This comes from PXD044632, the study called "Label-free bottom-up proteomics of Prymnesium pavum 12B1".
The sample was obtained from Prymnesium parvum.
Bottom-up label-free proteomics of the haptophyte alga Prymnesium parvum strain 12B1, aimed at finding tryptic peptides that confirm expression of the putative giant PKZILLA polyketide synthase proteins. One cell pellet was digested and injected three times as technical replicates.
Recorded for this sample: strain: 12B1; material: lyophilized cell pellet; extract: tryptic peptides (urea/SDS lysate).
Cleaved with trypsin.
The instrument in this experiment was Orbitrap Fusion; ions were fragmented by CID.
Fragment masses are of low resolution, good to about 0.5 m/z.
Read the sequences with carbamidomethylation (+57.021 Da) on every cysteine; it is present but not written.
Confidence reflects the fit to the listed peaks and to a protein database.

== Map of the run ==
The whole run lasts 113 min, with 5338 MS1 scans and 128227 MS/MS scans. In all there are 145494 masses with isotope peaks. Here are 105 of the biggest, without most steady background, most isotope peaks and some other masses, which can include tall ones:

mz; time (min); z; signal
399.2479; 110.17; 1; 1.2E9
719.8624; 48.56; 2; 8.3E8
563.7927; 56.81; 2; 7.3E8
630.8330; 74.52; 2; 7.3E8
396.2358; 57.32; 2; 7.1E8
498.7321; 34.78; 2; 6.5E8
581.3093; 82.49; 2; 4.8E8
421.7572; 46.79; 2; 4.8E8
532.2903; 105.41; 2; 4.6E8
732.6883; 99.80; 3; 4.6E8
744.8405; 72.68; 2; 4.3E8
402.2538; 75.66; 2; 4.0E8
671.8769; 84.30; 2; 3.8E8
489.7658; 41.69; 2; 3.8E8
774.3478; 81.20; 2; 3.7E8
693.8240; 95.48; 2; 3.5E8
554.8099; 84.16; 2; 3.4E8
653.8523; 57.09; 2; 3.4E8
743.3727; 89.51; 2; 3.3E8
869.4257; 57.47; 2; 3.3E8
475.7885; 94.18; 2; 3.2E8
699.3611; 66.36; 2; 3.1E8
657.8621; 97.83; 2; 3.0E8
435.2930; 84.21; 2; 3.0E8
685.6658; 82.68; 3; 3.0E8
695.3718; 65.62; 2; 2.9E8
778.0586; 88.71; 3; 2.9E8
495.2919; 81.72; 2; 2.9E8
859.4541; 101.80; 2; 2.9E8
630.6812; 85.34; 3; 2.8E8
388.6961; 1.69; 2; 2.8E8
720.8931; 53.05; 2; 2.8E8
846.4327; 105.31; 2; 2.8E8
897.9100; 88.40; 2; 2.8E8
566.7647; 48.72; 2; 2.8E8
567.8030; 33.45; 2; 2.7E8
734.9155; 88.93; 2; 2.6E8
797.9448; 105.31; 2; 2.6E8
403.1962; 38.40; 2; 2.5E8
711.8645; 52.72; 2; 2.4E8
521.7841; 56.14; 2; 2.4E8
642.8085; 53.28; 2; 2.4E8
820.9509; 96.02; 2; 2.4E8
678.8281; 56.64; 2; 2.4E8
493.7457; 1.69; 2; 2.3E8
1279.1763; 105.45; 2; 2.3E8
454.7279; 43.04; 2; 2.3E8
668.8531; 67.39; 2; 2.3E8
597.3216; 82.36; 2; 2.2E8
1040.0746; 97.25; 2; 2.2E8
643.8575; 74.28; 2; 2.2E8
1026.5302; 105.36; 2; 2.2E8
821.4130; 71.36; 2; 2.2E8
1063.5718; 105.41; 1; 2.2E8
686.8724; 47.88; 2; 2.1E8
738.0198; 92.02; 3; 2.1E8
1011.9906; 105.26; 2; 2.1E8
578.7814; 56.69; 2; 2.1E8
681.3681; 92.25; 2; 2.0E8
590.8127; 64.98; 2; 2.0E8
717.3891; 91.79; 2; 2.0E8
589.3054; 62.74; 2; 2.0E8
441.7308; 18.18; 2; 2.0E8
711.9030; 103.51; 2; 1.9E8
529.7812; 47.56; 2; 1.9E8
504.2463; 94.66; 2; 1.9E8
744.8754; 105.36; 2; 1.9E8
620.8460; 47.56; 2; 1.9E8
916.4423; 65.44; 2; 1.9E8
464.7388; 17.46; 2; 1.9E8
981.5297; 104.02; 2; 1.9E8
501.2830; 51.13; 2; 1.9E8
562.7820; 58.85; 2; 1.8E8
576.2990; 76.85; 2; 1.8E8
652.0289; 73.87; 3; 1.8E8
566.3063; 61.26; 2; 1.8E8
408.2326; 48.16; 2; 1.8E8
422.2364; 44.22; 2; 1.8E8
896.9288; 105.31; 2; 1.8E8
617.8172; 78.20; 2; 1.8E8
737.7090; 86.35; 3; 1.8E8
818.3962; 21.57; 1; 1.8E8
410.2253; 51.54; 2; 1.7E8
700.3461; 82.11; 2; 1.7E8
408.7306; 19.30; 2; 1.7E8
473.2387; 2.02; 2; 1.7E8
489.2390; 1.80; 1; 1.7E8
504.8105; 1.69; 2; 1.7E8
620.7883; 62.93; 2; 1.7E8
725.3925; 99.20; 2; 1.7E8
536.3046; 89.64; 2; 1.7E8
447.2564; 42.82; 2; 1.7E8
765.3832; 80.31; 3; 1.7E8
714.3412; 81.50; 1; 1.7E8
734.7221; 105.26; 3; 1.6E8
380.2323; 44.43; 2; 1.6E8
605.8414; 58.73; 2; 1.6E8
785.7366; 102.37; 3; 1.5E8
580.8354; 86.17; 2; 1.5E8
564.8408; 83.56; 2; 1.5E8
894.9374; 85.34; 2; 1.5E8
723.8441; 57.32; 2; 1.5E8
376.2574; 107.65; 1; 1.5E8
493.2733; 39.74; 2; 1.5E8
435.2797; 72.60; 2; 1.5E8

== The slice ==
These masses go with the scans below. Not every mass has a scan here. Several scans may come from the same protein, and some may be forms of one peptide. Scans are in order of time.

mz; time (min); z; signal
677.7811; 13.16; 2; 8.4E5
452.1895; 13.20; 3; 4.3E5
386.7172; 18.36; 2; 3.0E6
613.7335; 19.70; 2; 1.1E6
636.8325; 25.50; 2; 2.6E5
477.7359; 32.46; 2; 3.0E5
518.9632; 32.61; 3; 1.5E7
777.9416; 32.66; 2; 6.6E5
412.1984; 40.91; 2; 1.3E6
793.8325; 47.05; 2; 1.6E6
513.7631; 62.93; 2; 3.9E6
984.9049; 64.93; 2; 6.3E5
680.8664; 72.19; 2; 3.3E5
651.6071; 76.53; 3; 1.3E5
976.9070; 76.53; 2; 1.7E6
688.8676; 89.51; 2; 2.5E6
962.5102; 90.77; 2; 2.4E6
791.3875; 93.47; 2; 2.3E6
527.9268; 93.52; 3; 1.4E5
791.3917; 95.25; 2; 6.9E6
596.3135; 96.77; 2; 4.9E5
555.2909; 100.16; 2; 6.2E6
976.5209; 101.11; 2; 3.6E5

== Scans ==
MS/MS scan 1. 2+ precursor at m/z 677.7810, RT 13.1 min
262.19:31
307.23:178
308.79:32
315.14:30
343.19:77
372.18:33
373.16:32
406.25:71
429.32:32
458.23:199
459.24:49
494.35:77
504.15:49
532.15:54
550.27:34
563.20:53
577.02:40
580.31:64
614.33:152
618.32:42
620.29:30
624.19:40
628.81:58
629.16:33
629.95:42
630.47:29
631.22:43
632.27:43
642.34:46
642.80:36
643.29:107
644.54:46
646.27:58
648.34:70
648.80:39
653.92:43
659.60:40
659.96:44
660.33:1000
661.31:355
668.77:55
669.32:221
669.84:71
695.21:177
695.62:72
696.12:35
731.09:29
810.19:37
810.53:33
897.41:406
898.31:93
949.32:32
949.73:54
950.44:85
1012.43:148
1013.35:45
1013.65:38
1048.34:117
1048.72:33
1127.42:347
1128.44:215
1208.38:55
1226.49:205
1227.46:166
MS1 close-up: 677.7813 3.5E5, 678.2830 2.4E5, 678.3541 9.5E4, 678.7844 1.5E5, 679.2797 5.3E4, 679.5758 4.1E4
Peptide candidates:
1) KVDDSDCEVCK (0.99)
Identified fragments: b6 = 660.33 | y7 = 897.41 | b6 13C = 661.31 | y9 = 1127.42 | y9 13C = 1128.44 | y10 = 1226.49 | b4 = 458.23 | y2 = 307.23 | y5 = 695.21 | y10 13C = 1227.46 | y8 = 1012.43 | b9 = 1048.34 | b6-NH3 = 643.29 | y7 13C = 898.31 | b3 = 343.19 | y3 = 406.25 | prec-H2O²⁺ = 668.77 | b4 13C = 459.24 | b6-H2O = 642.34 | y8 13C = 1013.35 | a6 = 632.27 | b8 = 949.32 | a3 = 315.14

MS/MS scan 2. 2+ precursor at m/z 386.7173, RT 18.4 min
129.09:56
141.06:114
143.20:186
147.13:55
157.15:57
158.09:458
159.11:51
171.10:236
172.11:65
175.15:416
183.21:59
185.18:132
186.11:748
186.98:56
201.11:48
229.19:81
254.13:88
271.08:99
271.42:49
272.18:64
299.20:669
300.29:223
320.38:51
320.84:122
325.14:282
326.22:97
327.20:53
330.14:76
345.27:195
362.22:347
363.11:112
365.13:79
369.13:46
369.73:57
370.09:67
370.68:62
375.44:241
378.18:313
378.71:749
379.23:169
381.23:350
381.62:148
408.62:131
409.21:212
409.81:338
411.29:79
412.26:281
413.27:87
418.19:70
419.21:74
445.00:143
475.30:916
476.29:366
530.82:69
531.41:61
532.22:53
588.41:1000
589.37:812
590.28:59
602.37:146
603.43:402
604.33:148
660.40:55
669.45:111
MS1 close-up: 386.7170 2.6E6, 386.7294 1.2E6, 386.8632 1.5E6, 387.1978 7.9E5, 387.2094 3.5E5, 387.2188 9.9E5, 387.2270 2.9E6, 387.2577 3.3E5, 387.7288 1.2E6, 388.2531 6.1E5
Peptide candidates:
1) LAGGEGLR (0.65)
2) LALDNAR (0.15)
3) ALNEAVR (0.05)
The evidence is split between these peptides.
Identified fragments, assuming the first: y6 = 588.41 | b4 = 299.20 | y1 = 175.15 | prec-H2O²⁺ = 378.18 | y3 = 345.27 | b2 = 185.18 | y5 = 531.41

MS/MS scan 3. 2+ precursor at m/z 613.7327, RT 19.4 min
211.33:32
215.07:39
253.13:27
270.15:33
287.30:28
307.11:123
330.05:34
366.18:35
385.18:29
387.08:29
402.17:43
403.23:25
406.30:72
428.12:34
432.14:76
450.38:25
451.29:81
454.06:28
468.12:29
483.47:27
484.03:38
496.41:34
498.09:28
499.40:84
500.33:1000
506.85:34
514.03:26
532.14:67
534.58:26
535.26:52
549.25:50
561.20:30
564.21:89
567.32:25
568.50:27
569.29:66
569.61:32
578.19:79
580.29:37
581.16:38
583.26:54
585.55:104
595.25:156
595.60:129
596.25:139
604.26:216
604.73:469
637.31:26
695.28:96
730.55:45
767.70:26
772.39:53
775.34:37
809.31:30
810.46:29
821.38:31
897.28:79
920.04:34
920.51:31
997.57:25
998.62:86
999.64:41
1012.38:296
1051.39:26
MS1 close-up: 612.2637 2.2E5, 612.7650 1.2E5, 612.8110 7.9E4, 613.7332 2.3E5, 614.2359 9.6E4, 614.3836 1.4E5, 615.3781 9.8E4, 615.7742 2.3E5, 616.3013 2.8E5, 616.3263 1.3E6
Against scan 1, the neutral mass is about 128.10 Da lighter. The peaks in common include that scan's y2, y3, y5, y7 and y8. Shifted by that mass: scan 1's b3 to 215.07 (b2 here), b4 to 330.05 (b3 here), b6 to 532.14 (b5 here), b8 to 821.38 (b7 here).
Peptide candidates:
1) VDDSDCEVCK (0.99)
Identified fragments: prec-H2O²⁺ = 604.73 | y8 = 1012.38 | y2 = 307.11 | y5 = 695.28 | y9²⁺ = 564.21 | y7 = 897.28 | y3 = 406.30 | b5 = 532.14 | y4 = 535.26 | b2 = 215.07 | b3 = 330.05 | b7 = 821.38

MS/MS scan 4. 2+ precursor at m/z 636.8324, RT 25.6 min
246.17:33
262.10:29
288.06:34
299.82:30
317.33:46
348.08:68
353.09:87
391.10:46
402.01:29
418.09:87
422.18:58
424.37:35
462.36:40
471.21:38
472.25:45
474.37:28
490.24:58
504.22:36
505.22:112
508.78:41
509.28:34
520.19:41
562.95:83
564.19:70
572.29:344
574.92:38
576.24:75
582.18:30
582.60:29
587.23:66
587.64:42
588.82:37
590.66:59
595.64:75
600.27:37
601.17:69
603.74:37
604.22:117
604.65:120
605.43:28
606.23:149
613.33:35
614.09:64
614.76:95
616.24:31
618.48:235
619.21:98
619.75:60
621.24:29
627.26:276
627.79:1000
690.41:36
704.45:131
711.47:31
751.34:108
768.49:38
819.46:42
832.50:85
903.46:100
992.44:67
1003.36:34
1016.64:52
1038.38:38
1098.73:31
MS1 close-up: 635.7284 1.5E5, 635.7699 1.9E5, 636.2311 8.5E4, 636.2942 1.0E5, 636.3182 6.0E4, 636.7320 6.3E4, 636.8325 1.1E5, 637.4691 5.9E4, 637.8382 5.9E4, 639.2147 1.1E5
Peptide candidates:
1) QQLAQQASTAAR (0.99)
Identified fragments: prec-H2O²⁺ = 627.79 | y7 = 704.45 | y5 = 505.22 | b7-NH3 = 751.34 | y9 = 903.46 | y4 = 418.09 | b3-NH3 = 353.09 | y8 = 832.50 | y6 = 576.24 | y10 = 1016.64 | y3 = 317.33 | b7 = 768.49 | y2 = 246.17

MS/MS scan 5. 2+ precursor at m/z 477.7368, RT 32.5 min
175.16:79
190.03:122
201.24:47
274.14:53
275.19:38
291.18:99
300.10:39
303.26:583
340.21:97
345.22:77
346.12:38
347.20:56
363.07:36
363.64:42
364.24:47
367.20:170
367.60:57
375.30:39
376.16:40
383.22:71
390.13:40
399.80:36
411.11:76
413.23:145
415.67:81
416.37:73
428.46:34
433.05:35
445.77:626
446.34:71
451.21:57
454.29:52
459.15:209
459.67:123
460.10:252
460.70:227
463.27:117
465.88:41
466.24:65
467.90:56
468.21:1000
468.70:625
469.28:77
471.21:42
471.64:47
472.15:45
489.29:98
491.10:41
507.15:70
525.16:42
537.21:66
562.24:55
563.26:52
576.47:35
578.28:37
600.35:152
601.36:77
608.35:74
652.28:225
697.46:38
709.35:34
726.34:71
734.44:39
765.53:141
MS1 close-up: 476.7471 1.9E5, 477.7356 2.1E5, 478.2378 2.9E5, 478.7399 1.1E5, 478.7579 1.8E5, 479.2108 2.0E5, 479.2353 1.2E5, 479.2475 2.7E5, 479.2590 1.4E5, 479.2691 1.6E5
Peptide candidates:
1) [Acetyl]-M[Oxidation]LYADKR (0.99)
Identified fragments: prec-H2O²⁺ = 468.70 | y2 = 303.26 | b5 or y5 = 652.28 | y6 = 765.53 | b1 = 190.03 | y4 = 489.29 | y1 = 175.16 | b4 = 537.21 | b3 = 466.24

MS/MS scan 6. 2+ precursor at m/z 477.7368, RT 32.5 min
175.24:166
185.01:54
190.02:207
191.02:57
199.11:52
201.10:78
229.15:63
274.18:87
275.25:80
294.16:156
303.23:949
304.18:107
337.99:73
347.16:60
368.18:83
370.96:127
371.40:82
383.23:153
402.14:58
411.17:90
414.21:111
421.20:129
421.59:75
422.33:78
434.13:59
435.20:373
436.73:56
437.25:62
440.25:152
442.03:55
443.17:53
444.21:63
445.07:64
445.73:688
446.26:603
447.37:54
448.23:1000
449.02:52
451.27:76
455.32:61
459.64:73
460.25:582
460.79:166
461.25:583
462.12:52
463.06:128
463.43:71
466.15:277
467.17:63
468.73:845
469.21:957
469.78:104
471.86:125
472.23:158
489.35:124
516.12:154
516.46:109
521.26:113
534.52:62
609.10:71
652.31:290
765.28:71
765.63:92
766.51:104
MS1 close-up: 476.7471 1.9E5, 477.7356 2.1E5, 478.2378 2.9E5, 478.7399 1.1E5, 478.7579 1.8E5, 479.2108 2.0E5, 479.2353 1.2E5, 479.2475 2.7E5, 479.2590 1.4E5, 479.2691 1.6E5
The same precursor as scan 5 and at about the same time. The peaks in common include scan 5's b1, b3, y1, y4 and y6.
Peptide candidates:
1) [Acetyl]-M[Oxidation]LYADKR (0.95)
Identified fragments: b3-H2O = 448.23 | prec-H2O²⁺ = 469.21 | y2 or b2 = 303.23 | b5 or y5 = 652.31 | b3 = 466.15 | b1 = 190.02 | y1 = 175.24 | y4-NH3 = 472.23 | y6²⁺ = 383.23 | y4 = 489.35 | y6 = 765.63 | b3 13C = 467.17

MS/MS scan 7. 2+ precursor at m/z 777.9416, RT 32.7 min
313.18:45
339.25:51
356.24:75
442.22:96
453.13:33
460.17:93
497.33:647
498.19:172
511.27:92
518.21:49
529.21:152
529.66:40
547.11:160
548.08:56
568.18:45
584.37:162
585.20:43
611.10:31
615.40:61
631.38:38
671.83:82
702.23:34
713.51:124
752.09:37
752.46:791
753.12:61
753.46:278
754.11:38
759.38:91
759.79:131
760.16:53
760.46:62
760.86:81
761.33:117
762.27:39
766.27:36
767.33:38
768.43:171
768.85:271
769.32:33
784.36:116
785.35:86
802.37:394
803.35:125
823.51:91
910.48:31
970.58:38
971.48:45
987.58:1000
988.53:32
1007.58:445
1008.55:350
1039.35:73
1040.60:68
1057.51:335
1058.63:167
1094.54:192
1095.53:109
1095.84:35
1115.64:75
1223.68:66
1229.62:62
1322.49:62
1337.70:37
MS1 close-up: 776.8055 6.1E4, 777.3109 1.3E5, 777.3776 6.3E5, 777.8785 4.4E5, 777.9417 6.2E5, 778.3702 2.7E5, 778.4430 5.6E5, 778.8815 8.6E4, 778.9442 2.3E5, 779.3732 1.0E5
Peptide candidates:
1) VIINKPSTEQQVAK (0.99)
Identified fragments: y9 = 987.58 | b7 = 752.46 | prec-H2O²⁺ = 768.85 | y12²⁺ = 671.83 | y10 = 1115.64 | y11 = 1229.62 | y11²⁺ = 615.40 | b5 = 568.18 | y9-NH3 = 970.58 | b12 = 1337.70 | y6 = 702.23 | y9 13C = 988.53

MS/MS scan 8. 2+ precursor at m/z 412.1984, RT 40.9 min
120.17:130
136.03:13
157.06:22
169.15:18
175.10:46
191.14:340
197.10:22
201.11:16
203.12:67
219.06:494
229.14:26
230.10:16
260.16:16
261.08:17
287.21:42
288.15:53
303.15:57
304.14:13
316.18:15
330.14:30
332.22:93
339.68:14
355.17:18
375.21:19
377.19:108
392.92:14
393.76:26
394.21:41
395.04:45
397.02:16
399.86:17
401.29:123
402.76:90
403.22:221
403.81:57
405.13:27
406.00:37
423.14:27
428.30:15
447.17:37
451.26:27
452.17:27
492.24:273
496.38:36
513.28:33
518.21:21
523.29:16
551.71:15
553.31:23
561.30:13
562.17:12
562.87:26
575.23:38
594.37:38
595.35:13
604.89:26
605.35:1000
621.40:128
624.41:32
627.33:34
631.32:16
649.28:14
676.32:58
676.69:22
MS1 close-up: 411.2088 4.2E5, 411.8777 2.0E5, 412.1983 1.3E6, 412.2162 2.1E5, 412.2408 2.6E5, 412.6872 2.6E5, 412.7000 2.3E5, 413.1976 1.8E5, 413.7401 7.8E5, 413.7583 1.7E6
Peptide candidates:
1) FALDSDR (0.98)
Identified fragments: y5 = 605.35 | b2 = 219.06 | a2 = 191.14 | y4 = 492.24 | prec-H2O²⁺ = 403.22 | y3 = 377.19 | b3 = 332.22 | y6 = 676.32 | y5²⁺ = 303.15 | y1 = 175.10 | b4 = 447.17

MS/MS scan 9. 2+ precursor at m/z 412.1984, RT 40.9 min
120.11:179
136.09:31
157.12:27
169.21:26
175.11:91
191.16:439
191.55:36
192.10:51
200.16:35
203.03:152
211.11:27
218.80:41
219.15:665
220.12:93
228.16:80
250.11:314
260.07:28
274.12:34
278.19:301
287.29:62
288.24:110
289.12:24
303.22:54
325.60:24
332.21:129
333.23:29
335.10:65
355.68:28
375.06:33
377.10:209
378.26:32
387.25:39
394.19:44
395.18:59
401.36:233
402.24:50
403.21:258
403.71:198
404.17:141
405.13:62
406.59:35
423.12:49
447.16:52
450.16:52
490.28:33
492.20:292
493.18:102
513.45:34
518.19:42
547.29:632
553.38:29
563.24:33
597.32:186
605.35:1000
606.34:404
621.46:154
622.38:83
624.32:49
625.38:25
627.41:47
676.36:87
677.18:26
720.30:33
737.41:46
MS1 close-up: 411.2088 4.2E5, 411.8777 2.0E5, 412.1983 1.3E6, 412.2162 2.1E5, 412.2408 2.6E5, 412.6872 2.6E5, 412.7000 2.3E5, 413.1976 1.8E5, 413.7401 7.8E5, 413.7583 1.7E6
The same precursor as scan 8 and at about the same time. Recurring here: that scan's b2, b3, b4, y1, y3, y4, y5 and y6.
Peptide candidates:
1) FALDSDR (0.95)
Identified fragments: y5 = 605.35 | b2 = 219.15 | a2 = 191.16 | y5 13C = 606.34 | y4 = 492.20 | prec-H2O²⁺ = 403.21 | y3 = 377.10 | b3 = 332.21 | y4 13C = 493.18 | y1 = 175.11 | y6 = 676.36 | b4 = 447.16 | y3 13C = 378.26 | y1-H2O = 157.12 | y6 13C = 677.18

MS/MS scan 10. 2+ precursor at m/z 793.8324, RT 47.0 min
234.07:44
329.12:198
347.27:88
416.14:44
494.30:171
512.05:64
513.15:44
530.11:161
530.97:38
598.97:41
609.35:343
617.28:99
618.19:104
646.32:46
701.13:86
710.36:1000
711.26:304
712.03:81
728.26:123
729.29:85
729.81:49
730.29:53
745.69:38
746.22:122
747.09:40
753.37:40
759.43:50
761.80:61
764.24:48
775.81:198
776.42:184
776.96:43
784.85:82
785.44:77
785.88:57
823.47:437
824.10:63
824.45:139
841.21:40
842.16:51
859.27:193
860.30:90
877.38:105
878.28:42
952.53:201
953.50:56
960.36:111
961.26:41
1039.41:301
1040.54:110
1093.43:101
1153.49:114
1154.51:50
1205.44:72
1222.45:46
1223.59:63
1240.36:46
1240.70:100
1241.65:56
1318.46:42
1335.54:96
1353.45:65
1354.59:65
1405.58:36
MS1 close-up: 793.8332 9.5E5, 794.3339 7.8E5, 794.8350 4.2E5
Peptide candidates:
1) EGCSNSEITDM[Oxidation]ISK (0.99)
Identified fragments: y6 = 710.36 | y7 = 823.47 | y5 = 609.35 | y6 13C = 711.26 | y9 = 1039.41 | y8 = 952.53 | b3-H2O = 329.12 | b8-H2O = 859.27 | y4 = 494.30 | b5-H2O = 530.11 | b7-H2O = 746.22 | y10 = 1153.49 | b9-H2O = 960.36 | y9 13C = 1040.54 | b8 = 877.38 | b6-NH3 = 618.19 | b10 = 1093.43 | y11 = 1240.70 | b6-H2O = 617.28 | b12-H2O = 1335.54 | b8-H2O 13C = 860.30 | y3 = 347.27 | y12²⁺ = 701.13 | prec-H2O²⁺ = 784.85 | b12 = 1353.45 | b12 13C = 1354.59 | y11 13C = 1241.65 | y8 13C = 953.50 | y10 13C = 1154.51 | b7 = 764.24 | b11 = 1240.36 | b11-H2O = 1222.45 | b4-H2O = 416.14 | y2 = 234.07 | b8 13C = 878.28 | b9-H2O 13C = 961.26 | b7-H2O 13C = 747.09 | b5-H2O 13C = 530.97

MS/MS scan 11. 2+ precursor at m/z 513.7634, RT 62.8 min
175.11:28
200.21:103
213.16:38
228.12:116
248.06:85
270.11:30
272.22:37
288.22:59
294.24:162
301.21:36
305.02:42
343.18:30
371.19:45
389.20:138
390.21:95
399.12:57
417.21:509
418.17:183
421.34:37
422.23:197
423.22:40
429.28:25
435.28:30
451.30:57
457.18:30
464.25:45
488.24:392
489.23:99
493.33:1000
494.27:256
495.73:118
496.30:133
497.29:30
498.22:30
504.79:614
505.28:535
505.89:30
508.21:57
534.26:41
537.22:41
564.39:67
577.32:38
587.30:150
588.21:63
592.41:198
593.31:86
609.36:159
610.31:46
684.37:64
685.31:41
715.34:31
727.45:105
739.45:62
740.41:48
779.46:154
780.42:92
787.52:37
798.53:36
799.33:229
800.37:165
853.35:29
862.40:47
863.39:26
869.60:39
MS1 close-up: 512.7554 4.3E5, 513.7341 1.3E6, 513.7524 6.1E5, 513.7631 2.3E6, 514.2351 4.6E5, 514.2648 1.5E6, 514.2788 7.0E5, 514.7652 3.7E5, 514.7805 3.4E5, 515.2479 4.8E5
Peptide candidates:
1) EGTFVAQFK (0.99)
Identified fragments: y4 = 493.33 | prec-H2O²⁺ = 504.79 | b4-H2O = 417.21 | y4 13C = 494.27 | y5 = 592.41 | y3 = 422.23 | b4-H2O 13C = 418.17 | y2 = 294.24 | b6-H2O = 587.30 | y5 13C = 593.31 | b6-H2O 13C = 588.21 | y6 = 739.45 | b3 = 288.22 | b8-H2O = 862.40 | b5 = 534.26 | y3 13C = 423.22 | b7-H2O = 715.34 | b4 = 435.28 | b3-H2O = 270.11

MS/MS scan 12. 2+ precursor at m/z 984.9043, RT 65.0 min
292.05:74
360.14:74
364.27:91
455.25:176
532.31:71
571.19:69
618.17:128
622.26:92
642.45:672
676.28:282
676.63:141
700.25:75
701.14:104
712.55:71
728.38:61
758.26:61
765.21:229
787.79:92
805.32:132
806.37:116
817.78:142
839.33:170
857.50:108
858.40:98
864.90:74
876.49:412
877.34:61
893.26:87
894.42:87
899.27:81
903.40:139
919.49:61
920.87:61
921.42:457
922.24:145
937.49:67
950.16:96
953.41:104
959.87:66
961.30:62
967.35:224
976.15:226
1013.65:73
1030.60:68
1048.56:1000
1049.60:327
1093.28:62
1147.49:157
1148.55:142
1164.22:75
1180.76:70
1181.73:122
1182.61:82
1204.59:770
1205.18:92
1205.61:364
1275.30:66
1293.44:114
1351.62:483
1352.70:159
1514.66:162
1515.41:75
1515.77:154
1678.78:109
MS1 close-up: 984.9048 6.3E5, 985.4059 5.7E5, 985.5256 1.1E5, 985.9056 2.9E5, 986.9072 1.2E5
Peptide candidates:
1) MCYYM[Oxidation]GVGDAESGTAGGVK (0.99)
Identified fragments: y12 = 1048.56 | y14 = 1204.59 | y15 = 1351.62 | b7 = 921.42 | y10 = 876.49 | y12 13C = 1049.60 | y8 = 676.28 | b5 = 765.21 | prec-H2O²⁺ = 976.15 | b3 = 455.25 | y17²⁺ = 839.33 | y16 = 1514.66 | y15 13C = 1352.70 | y13 = 1147.49 | b7 13C = 922.24 | y13 13C = 1148.55 | b7-H2O = 903.40 | y9 = 805.32 | b4 = 618.17 | b11 = 1293.44 | a7 = 893.26 | b10 = 1164.22 | y4 = 360.14 | b2 = 292.05 | y6 = 532.31 | y7-H2O = 571.19 | y12-H2O = 1030.60 | b11-H2O = 1275.30 | b8-NH3 = 961.30 | b9 = 1093.28 | y18²⁺ = 919.49 | y10 13C = 877.34

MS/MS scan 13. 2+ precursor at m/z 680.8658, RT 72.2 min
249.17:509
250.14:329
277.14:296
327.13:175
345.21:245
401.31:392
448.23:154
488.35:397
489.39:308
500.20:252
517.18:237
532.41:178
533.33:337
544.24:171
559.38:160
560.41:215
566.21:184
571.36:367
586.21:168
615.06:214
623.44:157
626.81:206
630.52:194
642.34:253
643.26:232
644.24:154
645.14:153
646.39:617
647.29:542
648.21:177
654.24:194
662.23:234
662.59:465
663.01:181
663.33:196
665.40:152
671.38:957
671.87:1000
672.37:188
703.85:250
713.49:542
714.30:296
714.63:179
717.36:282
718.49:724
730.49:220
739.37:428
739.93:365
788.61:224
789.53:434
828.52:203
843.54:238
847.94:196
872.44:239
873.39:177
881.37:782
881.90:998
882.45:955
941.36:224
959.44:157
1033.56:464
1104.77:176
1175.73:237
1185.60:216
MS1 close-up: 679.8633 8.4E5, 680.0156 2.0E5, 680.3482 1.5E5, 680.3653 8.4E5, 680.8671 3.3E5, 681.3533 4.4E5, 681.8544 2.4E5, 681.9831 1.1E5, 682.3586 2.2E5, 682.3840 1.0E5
Peptide candidates:
1) LAAADEAASASLLR with an M+2 precursor (0.99)
Identified fragments: y6 = 646.39 | b8 = 713.49 | y4 = 488.35 | y3 = 401.31 | b6 = 571.36 | b8 13C = 714.30 | y7 = 717.36 | b7 = 642.34 | y8 = 788.61 | b4 = 327.13 | y5 = 559.38 | y13²⁺ = 623.44

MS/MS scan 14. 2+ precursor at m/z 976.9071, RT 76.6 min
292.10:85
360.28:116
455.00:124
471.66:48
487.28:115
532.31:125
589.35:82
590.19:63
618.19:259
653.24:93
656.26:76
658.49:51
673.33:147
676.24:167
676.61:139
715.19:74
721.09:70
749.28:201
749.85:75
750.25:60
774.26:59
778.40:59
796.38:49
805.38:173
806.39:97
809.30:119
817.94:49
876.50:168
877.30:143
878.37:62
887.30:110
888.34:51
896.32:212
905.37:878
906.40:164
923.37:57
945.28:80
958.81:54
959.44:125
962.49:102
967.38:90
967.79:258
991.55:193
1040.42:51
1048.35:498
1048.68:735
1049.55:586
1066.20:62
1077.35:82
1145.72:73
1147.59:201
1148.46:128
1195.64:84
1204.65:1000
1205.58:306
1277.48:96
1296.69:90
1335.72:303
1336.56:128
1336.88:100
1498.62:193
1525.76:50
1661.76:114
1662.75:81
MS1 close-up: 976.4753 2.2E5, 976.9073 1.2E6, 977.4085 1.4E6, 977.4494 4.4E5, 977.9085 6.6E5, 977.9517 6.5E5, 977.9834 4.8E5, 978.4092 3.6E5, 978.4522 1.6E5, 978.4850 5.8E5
Relative to scan 12, the neutral mass is about 15.99 Da lighter. The peaks in common include scan 12's b4, y4, y6, y9, y10, y12, y13 and y14. Moved by the same mass: scan 12's b5 to 749.28, b7 to 905.37, b9 to 1077.35, b10 to 1148.46, b11 to 1277.48.
Peptide candidates:
1) MCYYMGVGDAESGTAGGVK (0.99)
Identified fragments: y14 = 1204.65 | b7 = 905.37 | y12 = 1048.68 | y12 13C = 1049.55 | y14 13C = 1205.58 | y15 = 1335.72 | b4 = 618.19 | prec-H2O²⁺ = 967.79 | y13 = 1147.59 | b5 = 749.28 | y16 = 1498.62 | y11 = 991.55 | y9 = 805.38 | y10 = 876.50 | b7 13C = 906.40 | b10 = 1148.46 | y15 13C = 1336.56 | y6 = 532.31 | y4 = 360.28 | y11-H2O²⁺ = 487.28 | y17 = 1661.76 | b7-H2O = 887.30 | b8 = 962.49 | b11 = 1277.48 | b2 = 292.10 | b9 = 1077.35 | y7 = 589.35 | y17 13C = 1662.75 | y16²⁺ = 749.85 | a6 = 778.40 | y8-H2O = 658.49

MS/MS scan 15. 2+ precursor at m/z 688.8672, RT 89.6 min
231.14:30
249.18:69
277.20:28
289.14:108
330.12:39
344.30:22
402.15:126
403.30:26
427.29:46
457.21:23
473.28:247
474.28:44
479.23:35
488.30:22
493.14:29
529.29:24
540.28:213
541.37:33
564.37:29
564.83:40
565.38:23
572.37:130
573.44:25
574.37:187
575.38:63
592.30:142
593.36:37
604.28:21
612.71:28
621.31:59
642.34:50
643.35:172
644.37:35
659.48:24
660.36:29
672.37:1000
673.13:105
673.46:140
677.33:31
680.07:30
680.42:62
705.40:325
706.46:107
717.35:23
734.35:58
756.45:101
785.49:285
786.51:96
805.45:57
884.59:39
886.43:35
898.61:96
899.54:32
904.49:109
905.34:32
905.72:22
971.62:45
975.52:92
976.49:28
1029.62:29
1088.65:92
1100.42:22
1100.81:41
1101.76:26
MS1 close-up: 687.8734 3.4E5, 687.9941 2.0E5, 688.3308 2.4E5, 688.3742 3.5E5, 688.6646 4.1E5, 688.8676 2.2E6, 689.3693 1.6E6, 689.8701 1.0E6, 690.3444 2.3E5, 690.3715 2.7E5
Peptide candidates:
1) FTVMLLPSGNAAR (0.99)
Identified fragments: y7 = 672.37 | b6 = 705.40 | y8 = 785.49 | b5-H2O = 574.37 | b5 = 592.30 | b6 13C = 706.46 | y8 13C = 786.51 | y9 = 898.61 | b2 = 249.18 | y11²⁺ = 564.83 | b5 13C = 593.36 | b4 = 479.23 | y9 13C = 899.54 | b2-H2O = 231.14 | y10 = 1029.62 | a5 = 564.37 | y5 = 488.30

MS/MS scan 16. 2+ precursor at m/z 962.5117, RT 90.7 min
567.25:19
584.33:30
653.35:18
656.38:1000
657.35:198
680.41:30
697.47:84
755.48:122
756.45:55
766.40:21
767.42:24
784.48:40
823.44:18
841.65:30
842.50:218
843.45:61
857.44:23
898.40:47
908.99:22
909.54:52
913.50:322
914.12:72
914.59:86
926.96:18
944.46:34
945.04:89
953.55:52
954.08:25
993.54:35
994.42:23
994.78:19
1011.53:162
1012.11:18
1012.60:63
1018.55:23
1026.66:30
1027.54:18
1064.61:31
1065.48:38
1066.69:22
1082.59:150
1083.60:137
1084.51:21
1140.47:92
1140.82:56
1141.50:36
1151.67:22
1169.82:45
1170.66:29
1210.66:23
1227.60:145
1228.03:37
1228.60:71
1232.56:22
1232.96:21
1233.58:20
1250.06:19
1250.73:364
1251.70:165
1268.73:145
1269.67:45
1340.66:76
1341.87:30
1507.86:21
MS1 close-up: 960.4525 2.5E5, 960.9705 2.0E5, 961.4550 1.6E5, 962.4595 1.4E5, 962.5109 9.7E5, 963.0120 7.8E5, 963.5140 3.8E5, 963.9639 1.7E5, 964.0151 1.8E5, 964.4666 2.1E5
Peptide candidates:
1) AGINEVLSGGIASVPAANAGR (0.99)
Identified fragments: y7 = 656.38 | b14-H2O = 1250.73 | y10 = 913.50 | y9 = 842.50 | y7 13C = 657.35 | b11 = 1011.53 | b12 = 1082.59 | y14 = 1227.60 | b14 = 1268.73 | y12 = 1083.60 | y8 = 755.48 | y13 = 1140.47 | b7 = 697.47 | y15 = 1340.66 | y9 13C = 843.45 | prec-H2O²⁺ = 953.55 | b10 = 898.40 | b14 13C = 1269.67 | b8 = 784.48 | b11-H2O = 993.54 | b12-H2O = 1064.61 | b6 = 584.33 | b7-NH3 = 680.41 | y11 = 1026.66 | b8-NH3 = 767.42 | b11-H2O 13C = 994.42 | y14-NH3 = 1210.66 | b13-H2O = 1151.67 | b17 = 1507.86 | y12 13C = 1084.51 | b8-H2O = 766.40 | b6-NH3 = 567.25 | b9-H2O = 823.44 | y11 13C = 1027.54

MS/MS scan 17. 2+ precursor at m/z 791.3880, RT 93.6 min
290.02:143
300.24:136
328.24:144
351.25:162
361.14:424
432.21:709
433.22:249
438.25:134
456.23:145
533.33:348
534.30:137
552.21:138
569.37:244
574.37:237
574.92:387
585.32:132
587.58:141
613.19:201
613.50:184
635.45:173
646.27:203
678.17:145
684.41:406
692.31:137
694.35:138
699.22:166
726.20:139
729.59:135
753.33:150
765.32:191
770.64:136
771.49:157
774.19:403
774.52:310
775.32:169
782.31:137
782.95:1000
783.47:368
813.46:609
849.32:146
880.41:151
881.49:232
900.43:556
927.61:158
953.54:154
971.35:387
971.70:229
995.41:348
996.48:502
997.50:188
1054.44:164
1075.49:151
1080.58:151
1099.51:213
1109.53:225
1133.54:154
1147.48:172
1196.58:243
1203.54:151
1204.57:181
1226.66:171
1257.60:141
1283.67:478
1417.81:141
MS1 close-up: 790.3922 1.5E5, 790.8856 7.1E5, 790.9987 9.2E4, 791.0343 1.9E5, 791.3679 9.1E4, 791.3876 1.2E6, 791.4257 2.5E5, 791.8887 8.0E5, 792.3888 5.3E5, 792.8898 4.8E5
Peptide candidates:
1) SVISSIDSM[Oxidation]LTAADR (0.99)
Identified fragments: y4 = 432.21 | y3 = 361.14 | b7-H2O = 684.41 | y5 = 533.33 | y9 = 995.41 | y4 13C = 433.22 | b6-H2O = 569.37 | y6 = 646.27 | b12-H2O = 1203.54 | y8 = 880.41 | b5-H2O = 456.23 | y2 = 290.02 | y5 13C = 534.30 | prec-H2O²⁺ = 782.31 | b3 = 300.24

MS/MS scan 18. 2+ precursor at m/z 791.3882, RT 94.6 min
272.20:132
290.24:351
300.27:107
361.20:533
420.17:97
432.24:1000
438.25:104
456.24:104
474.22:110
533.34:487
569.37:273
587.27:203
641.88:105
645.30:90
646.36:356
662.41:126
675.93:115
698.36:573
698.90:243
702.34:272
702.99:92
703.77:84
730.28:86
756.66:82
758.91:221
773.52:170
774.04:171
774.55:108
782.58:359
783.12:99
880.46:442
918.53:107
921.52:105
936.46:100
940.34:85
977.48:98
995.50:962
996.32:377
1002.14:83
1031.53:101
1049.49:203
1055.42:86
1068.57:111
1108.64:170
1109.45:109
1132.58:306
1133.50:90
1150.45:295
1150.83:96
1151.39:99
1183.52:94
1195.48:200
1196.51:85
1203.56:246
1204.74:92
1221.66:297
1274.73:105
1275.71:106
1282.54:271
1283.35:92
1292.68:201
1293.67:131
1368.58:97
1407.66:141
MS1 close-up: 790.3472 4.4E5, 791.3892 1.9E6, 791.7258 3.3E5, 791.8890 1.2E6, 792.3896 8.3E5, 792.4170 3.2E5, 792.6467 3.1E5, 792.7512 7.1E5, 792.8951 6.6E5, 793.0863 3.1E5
The same precursor as scan 17. Recurring here: that scan's b3, y2, y3, y4, y5, y6, y8 and y9.
Peptide candidates:
1) SVISSIDSM[Oxidation]LTAADR (0.99)
Identified fragments: y4 = 432.24 | y9 = 995.50 | y13²⁺ = 698.36 | y3 = 361.20 | y5 = 533.34 | y8 = 880.46 | y9 13C = 996.32 | prec-H2O²⁺ = 782.58 | y6 = 646.36 | y2 = 290.24 | b11-H2O = 1132.58 | b12 = 1221.66 | b11 = 1150.45 | b6-H2O = 569.37 | b7 = 702.34 | y12 = 1282.54 | b12-H2O = 1203.56 | b10 = 1049.49 | b6 = 587.27 | b13 = 1292.68 | y11 = 1195.48 | y10 = 1108.64 | b14 = 1407.66 | a3 or y2-H2O = 272.20 | b13 13C = 1293.67 | b5 = 474.22 | y10 13C = 1109.45 | b9-H2O = 918.53 | b3 = 300.27 | y12²⁺ = 641.88 | b13-H2O = 1274.73 | b5-H2O = 456.24 | b10-H2O = 1031.53 | b9 = 936.46 | y9-H2O = 977.48 | y12 13C = 1283.35 | b12-H2O 13C = 1204.74 | b11-H2O 13C = 1133.50 | y11 13C = 1196.51

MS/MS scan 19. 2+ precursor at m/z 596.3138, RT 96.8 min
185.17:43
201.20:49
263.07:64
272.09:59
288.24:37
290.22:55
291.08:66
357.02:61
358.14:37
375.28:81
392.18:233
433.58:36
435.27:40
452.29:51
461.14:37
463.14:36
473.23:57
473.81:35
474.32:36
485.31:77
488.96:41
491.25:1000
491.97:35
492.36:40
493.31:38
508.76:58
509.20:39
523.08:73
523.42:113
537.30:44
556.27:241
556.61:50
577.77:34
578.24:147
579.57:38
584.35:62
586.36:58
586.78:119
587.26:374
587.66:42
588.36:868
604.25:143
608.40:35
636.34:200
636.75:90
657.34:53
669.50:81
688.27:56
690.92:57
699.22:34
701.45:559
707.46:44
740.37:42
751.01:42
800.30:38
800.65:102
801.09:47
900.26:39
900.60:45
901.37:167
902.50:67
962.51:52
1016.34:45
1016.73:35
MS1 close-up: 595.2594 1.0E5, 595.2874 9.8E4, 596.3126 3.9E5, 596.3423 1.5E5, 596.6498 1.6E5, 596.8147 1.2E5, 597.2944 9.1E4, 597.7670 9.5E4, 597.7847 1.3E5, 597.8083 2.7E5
Peptide candidates: none found

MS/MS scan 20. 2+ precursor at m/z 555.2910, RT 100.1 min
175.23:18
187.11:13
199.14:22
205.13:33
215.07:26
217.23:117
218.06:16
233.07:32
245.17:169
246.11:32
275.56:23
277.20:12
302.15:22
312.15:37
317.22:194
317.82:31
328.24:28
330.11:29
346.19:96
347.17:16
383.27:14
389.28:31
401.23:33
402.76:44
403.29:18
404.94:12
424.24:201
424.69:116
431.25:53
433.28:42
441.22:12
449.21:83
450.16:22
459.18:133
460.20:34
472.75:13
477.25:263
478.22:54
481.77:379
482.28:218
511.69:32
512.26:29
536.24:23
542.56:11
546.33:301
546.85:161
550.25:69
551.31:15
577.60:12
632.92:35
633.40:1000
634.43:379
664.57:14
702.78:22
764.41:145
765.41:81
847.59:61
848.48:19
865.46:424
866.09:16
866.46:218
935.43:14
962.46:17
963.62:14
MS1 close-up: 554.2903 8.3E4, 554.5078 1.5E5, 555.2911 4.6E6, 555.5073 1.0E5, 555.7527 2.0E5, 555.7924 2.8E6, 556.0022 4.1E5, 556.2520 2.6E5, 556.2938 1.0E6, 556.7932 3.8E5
Peptide candidates:
1) FPTMPFTLR (0.99)
Identified fragments: y5 = 633.40 | y7 = 865.46 | y8²⁺ = 481.77 | y5 13C = 634.43 | prec-H2O²⁺ = 546.33 | b4 = 477.25 | y7-H2O²⁺ = 424.24 | y5²⁺ = 317.22 | b2 = 245.17 | y6 = 764.41 | b4-H2O = 459.18 | a2 = 217.23 | b3 = 346.19 | a4 = 449.21 | y6 13C = 765.41 | y7-H2O = 847.59 | b4 13C = 478.22 | y7²⁺ = 433.28 | b4-H2O 13C = 460.20 | y3 = 389.28 | b3-H2O = 328.24 | y4 = 536.24

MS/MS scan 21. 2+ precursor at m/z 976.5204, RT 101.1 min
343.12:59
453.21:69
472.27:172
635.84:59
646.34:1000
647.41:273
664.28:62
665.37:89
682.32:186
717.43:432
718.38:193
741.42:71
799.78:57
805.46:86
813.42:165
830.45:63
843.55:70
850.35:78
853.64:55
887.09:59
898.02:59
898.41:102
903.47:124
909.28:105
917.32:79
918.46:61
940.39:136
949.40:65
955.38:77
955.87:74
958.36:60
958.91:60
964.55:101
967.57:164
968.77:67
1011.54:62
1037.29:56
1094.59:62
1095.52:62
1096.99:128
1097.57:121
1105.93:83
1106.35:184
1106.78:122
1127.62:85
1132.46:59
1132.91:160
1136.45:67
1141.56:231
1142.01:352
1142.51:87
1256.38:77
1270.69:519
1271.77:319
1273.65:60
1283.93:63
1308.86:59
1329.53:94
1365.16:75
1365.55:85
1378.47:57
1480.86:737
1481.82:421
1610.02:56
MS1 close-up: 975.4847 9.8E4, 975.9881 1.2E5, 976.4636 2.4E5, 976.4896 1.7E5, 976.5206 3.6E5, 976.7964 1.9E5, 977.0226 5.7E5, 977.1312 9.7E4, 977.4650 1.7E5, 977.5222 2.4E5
Peptide candidates:
1) TQLEPLPSDGAALAAAVTAR (0.90)
Identified fragments: y16 = 1480.86 | y14 = 1270.69 | y16 13C = 1481.82 | y14 13C = 1271.77 | b6 = 682.32 | b4 = 472.27 | prec-H2O²⁺ = 967.57 | b9-NH3 = 964.55 | b6-NH3 = 665.37 | y17²⁺ = 805.46 | y9 = 843.55 | b6-H2O = 664.28 | b3 = 343.12 | y14²⁺ = 635.84 | y17 = 1610.02

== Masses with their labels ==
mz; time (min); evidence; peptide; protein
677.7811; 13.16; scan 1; KVDDSDCEVCK; Mesencephalic astrocyte-derived neurotrophic factor homolog (A0AB34IIG2)
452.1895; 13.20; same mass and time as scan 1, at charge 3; KVDDSDCEVCK; Mesencephalic astrocyte-derived neurotrophic factor homolog (A0AB34IIG2)
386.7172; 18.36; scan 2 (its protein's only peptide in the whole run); LAGGEGLR (uncertain); Hexosyltransferase (A0AB34JRS1), if the peptide is right (rests on one peptide)
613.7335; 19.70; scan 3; VDDSDCEVCK; Mesencephalic astrocyte-derived neurotrophic factor homolog (A0AB34IIG2)
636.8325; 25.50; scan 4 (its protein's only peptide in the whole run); QQLAQQASTAAR; Chromo domain-containing protein (A0AB34JBW3) (rests on one peptide)
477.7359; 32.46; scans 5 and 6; [Acetyl]-M[Oxidation]LYADKR; Uncharacterized protein (A0AB34K0A1)
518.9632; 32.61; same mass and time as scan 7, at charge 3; VIINKPSTEQQVAK; Peptidase M24 domain-containing protein (A0AB34K0Z8)
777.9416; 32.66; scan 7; VIINKPSTEQQVAK; Peptidase M24 domain-containing protein (A0AB34K0Z8)
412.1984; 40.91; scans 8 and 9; FALDSDR; Uncharacterized protein (A0AB34K0A1)
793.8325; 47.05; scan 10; EGCSNSEITDM[Oxidation]ISK; Peptidase M24 domain-containing protein (A0AB34K0Z8)
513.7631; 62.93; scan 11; EGTFVAQFK; Peptidase M24 domain-containing protein (A0AB34K0Z8)
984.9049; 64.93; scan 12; MCYYM[Oxidation]GVGDAESGTAGGVK; Mesencephalic astrocyte-derived neurotrophic factor homolog (A0AB34IIG2)
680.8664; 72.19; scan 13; LAAADEAASASLLR with an M+2 precursor; Nuclear pore complex protein (A0AB34IFZ5)
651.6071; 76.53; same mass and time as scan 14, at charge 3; MCYYMGVGDAESGTAGGVK; Mesencephalic astrocyte-derived neurotrophic factor homolog (A0AB34IIG2)
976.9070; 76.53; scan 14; MCYYMGVGDAESGTAGGVK; Mesencephalic astrocyte-derived neurotrophic factor homolog (A0AB34IIG2)
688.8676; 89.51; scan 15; FTVMLLPSGNAAR; Peptidase M24 domain-containing protein (A0AB34K0Z8)
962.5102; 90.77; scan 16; AGINEVLSGGIASVPAANAGR; Uncharacterized protein (A0AB34K0A1)
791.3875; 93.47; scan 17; SVISSIDSM[Oxidation]LTAADR; Mesencephalic astrocyte-derived neurotrophic factor homolog (A0AB34IIG2)
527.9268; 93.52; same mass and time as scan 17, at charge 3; SVISSIDSM[Oxidation]LTAADR; Mesencephalic astrocyte-derived neurotrophic factor homolog (A0AB34IIG2)
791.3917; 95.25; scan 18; SVISSIDSM[Oxidation]LTAADR; Mesencephalic astrocyte-derived neurotrophic factor homolog (A0AB34IIG2)
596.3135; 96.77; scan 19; unassigned; -
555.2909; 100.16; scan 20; FPTMPFTLR; Peptidase M24 domain-containing protein (A0AB34K0Z8)
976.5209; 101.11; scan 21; TQLEPLPSDGAALAAAVTAR; Nuclear pore complex protein (A0AB34IFZ5)

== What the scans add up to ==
- Scans 1, 3, 12, 14, 17 and 18: 4 peptides of Mesencephalic astrocyte-derived neurotrophic factor homolog (AB1Y20_011520, A0AB34IIG2). These scans cover residues 32-57 and 81-99 of its 184 residues.
- Scans 5, 6, 8, 9 and 16: 3 peptides of Uncharacterized protein (AB1Y20_016057, A0AB34K0A1). These scans cover residues 1-7, 171-177 and 205-225 of its 270 residues.
- Scans 7, 10, 11, 15 and 20: 5 peptides of Peptidase M24 domain-containing protein (AB1Y20_009655, A0AB34K0Z8). These scans cover residues 180-193, 221-234, 292-300 and 330-351 of its 404 residues.
- Scans 13 and 21: 2 peptides of Nuclear pore complex protein (AB1Y20_014351, A0AB34IFZ5). These scans cover residues 327-340 and 688-707 of its 1069 residues.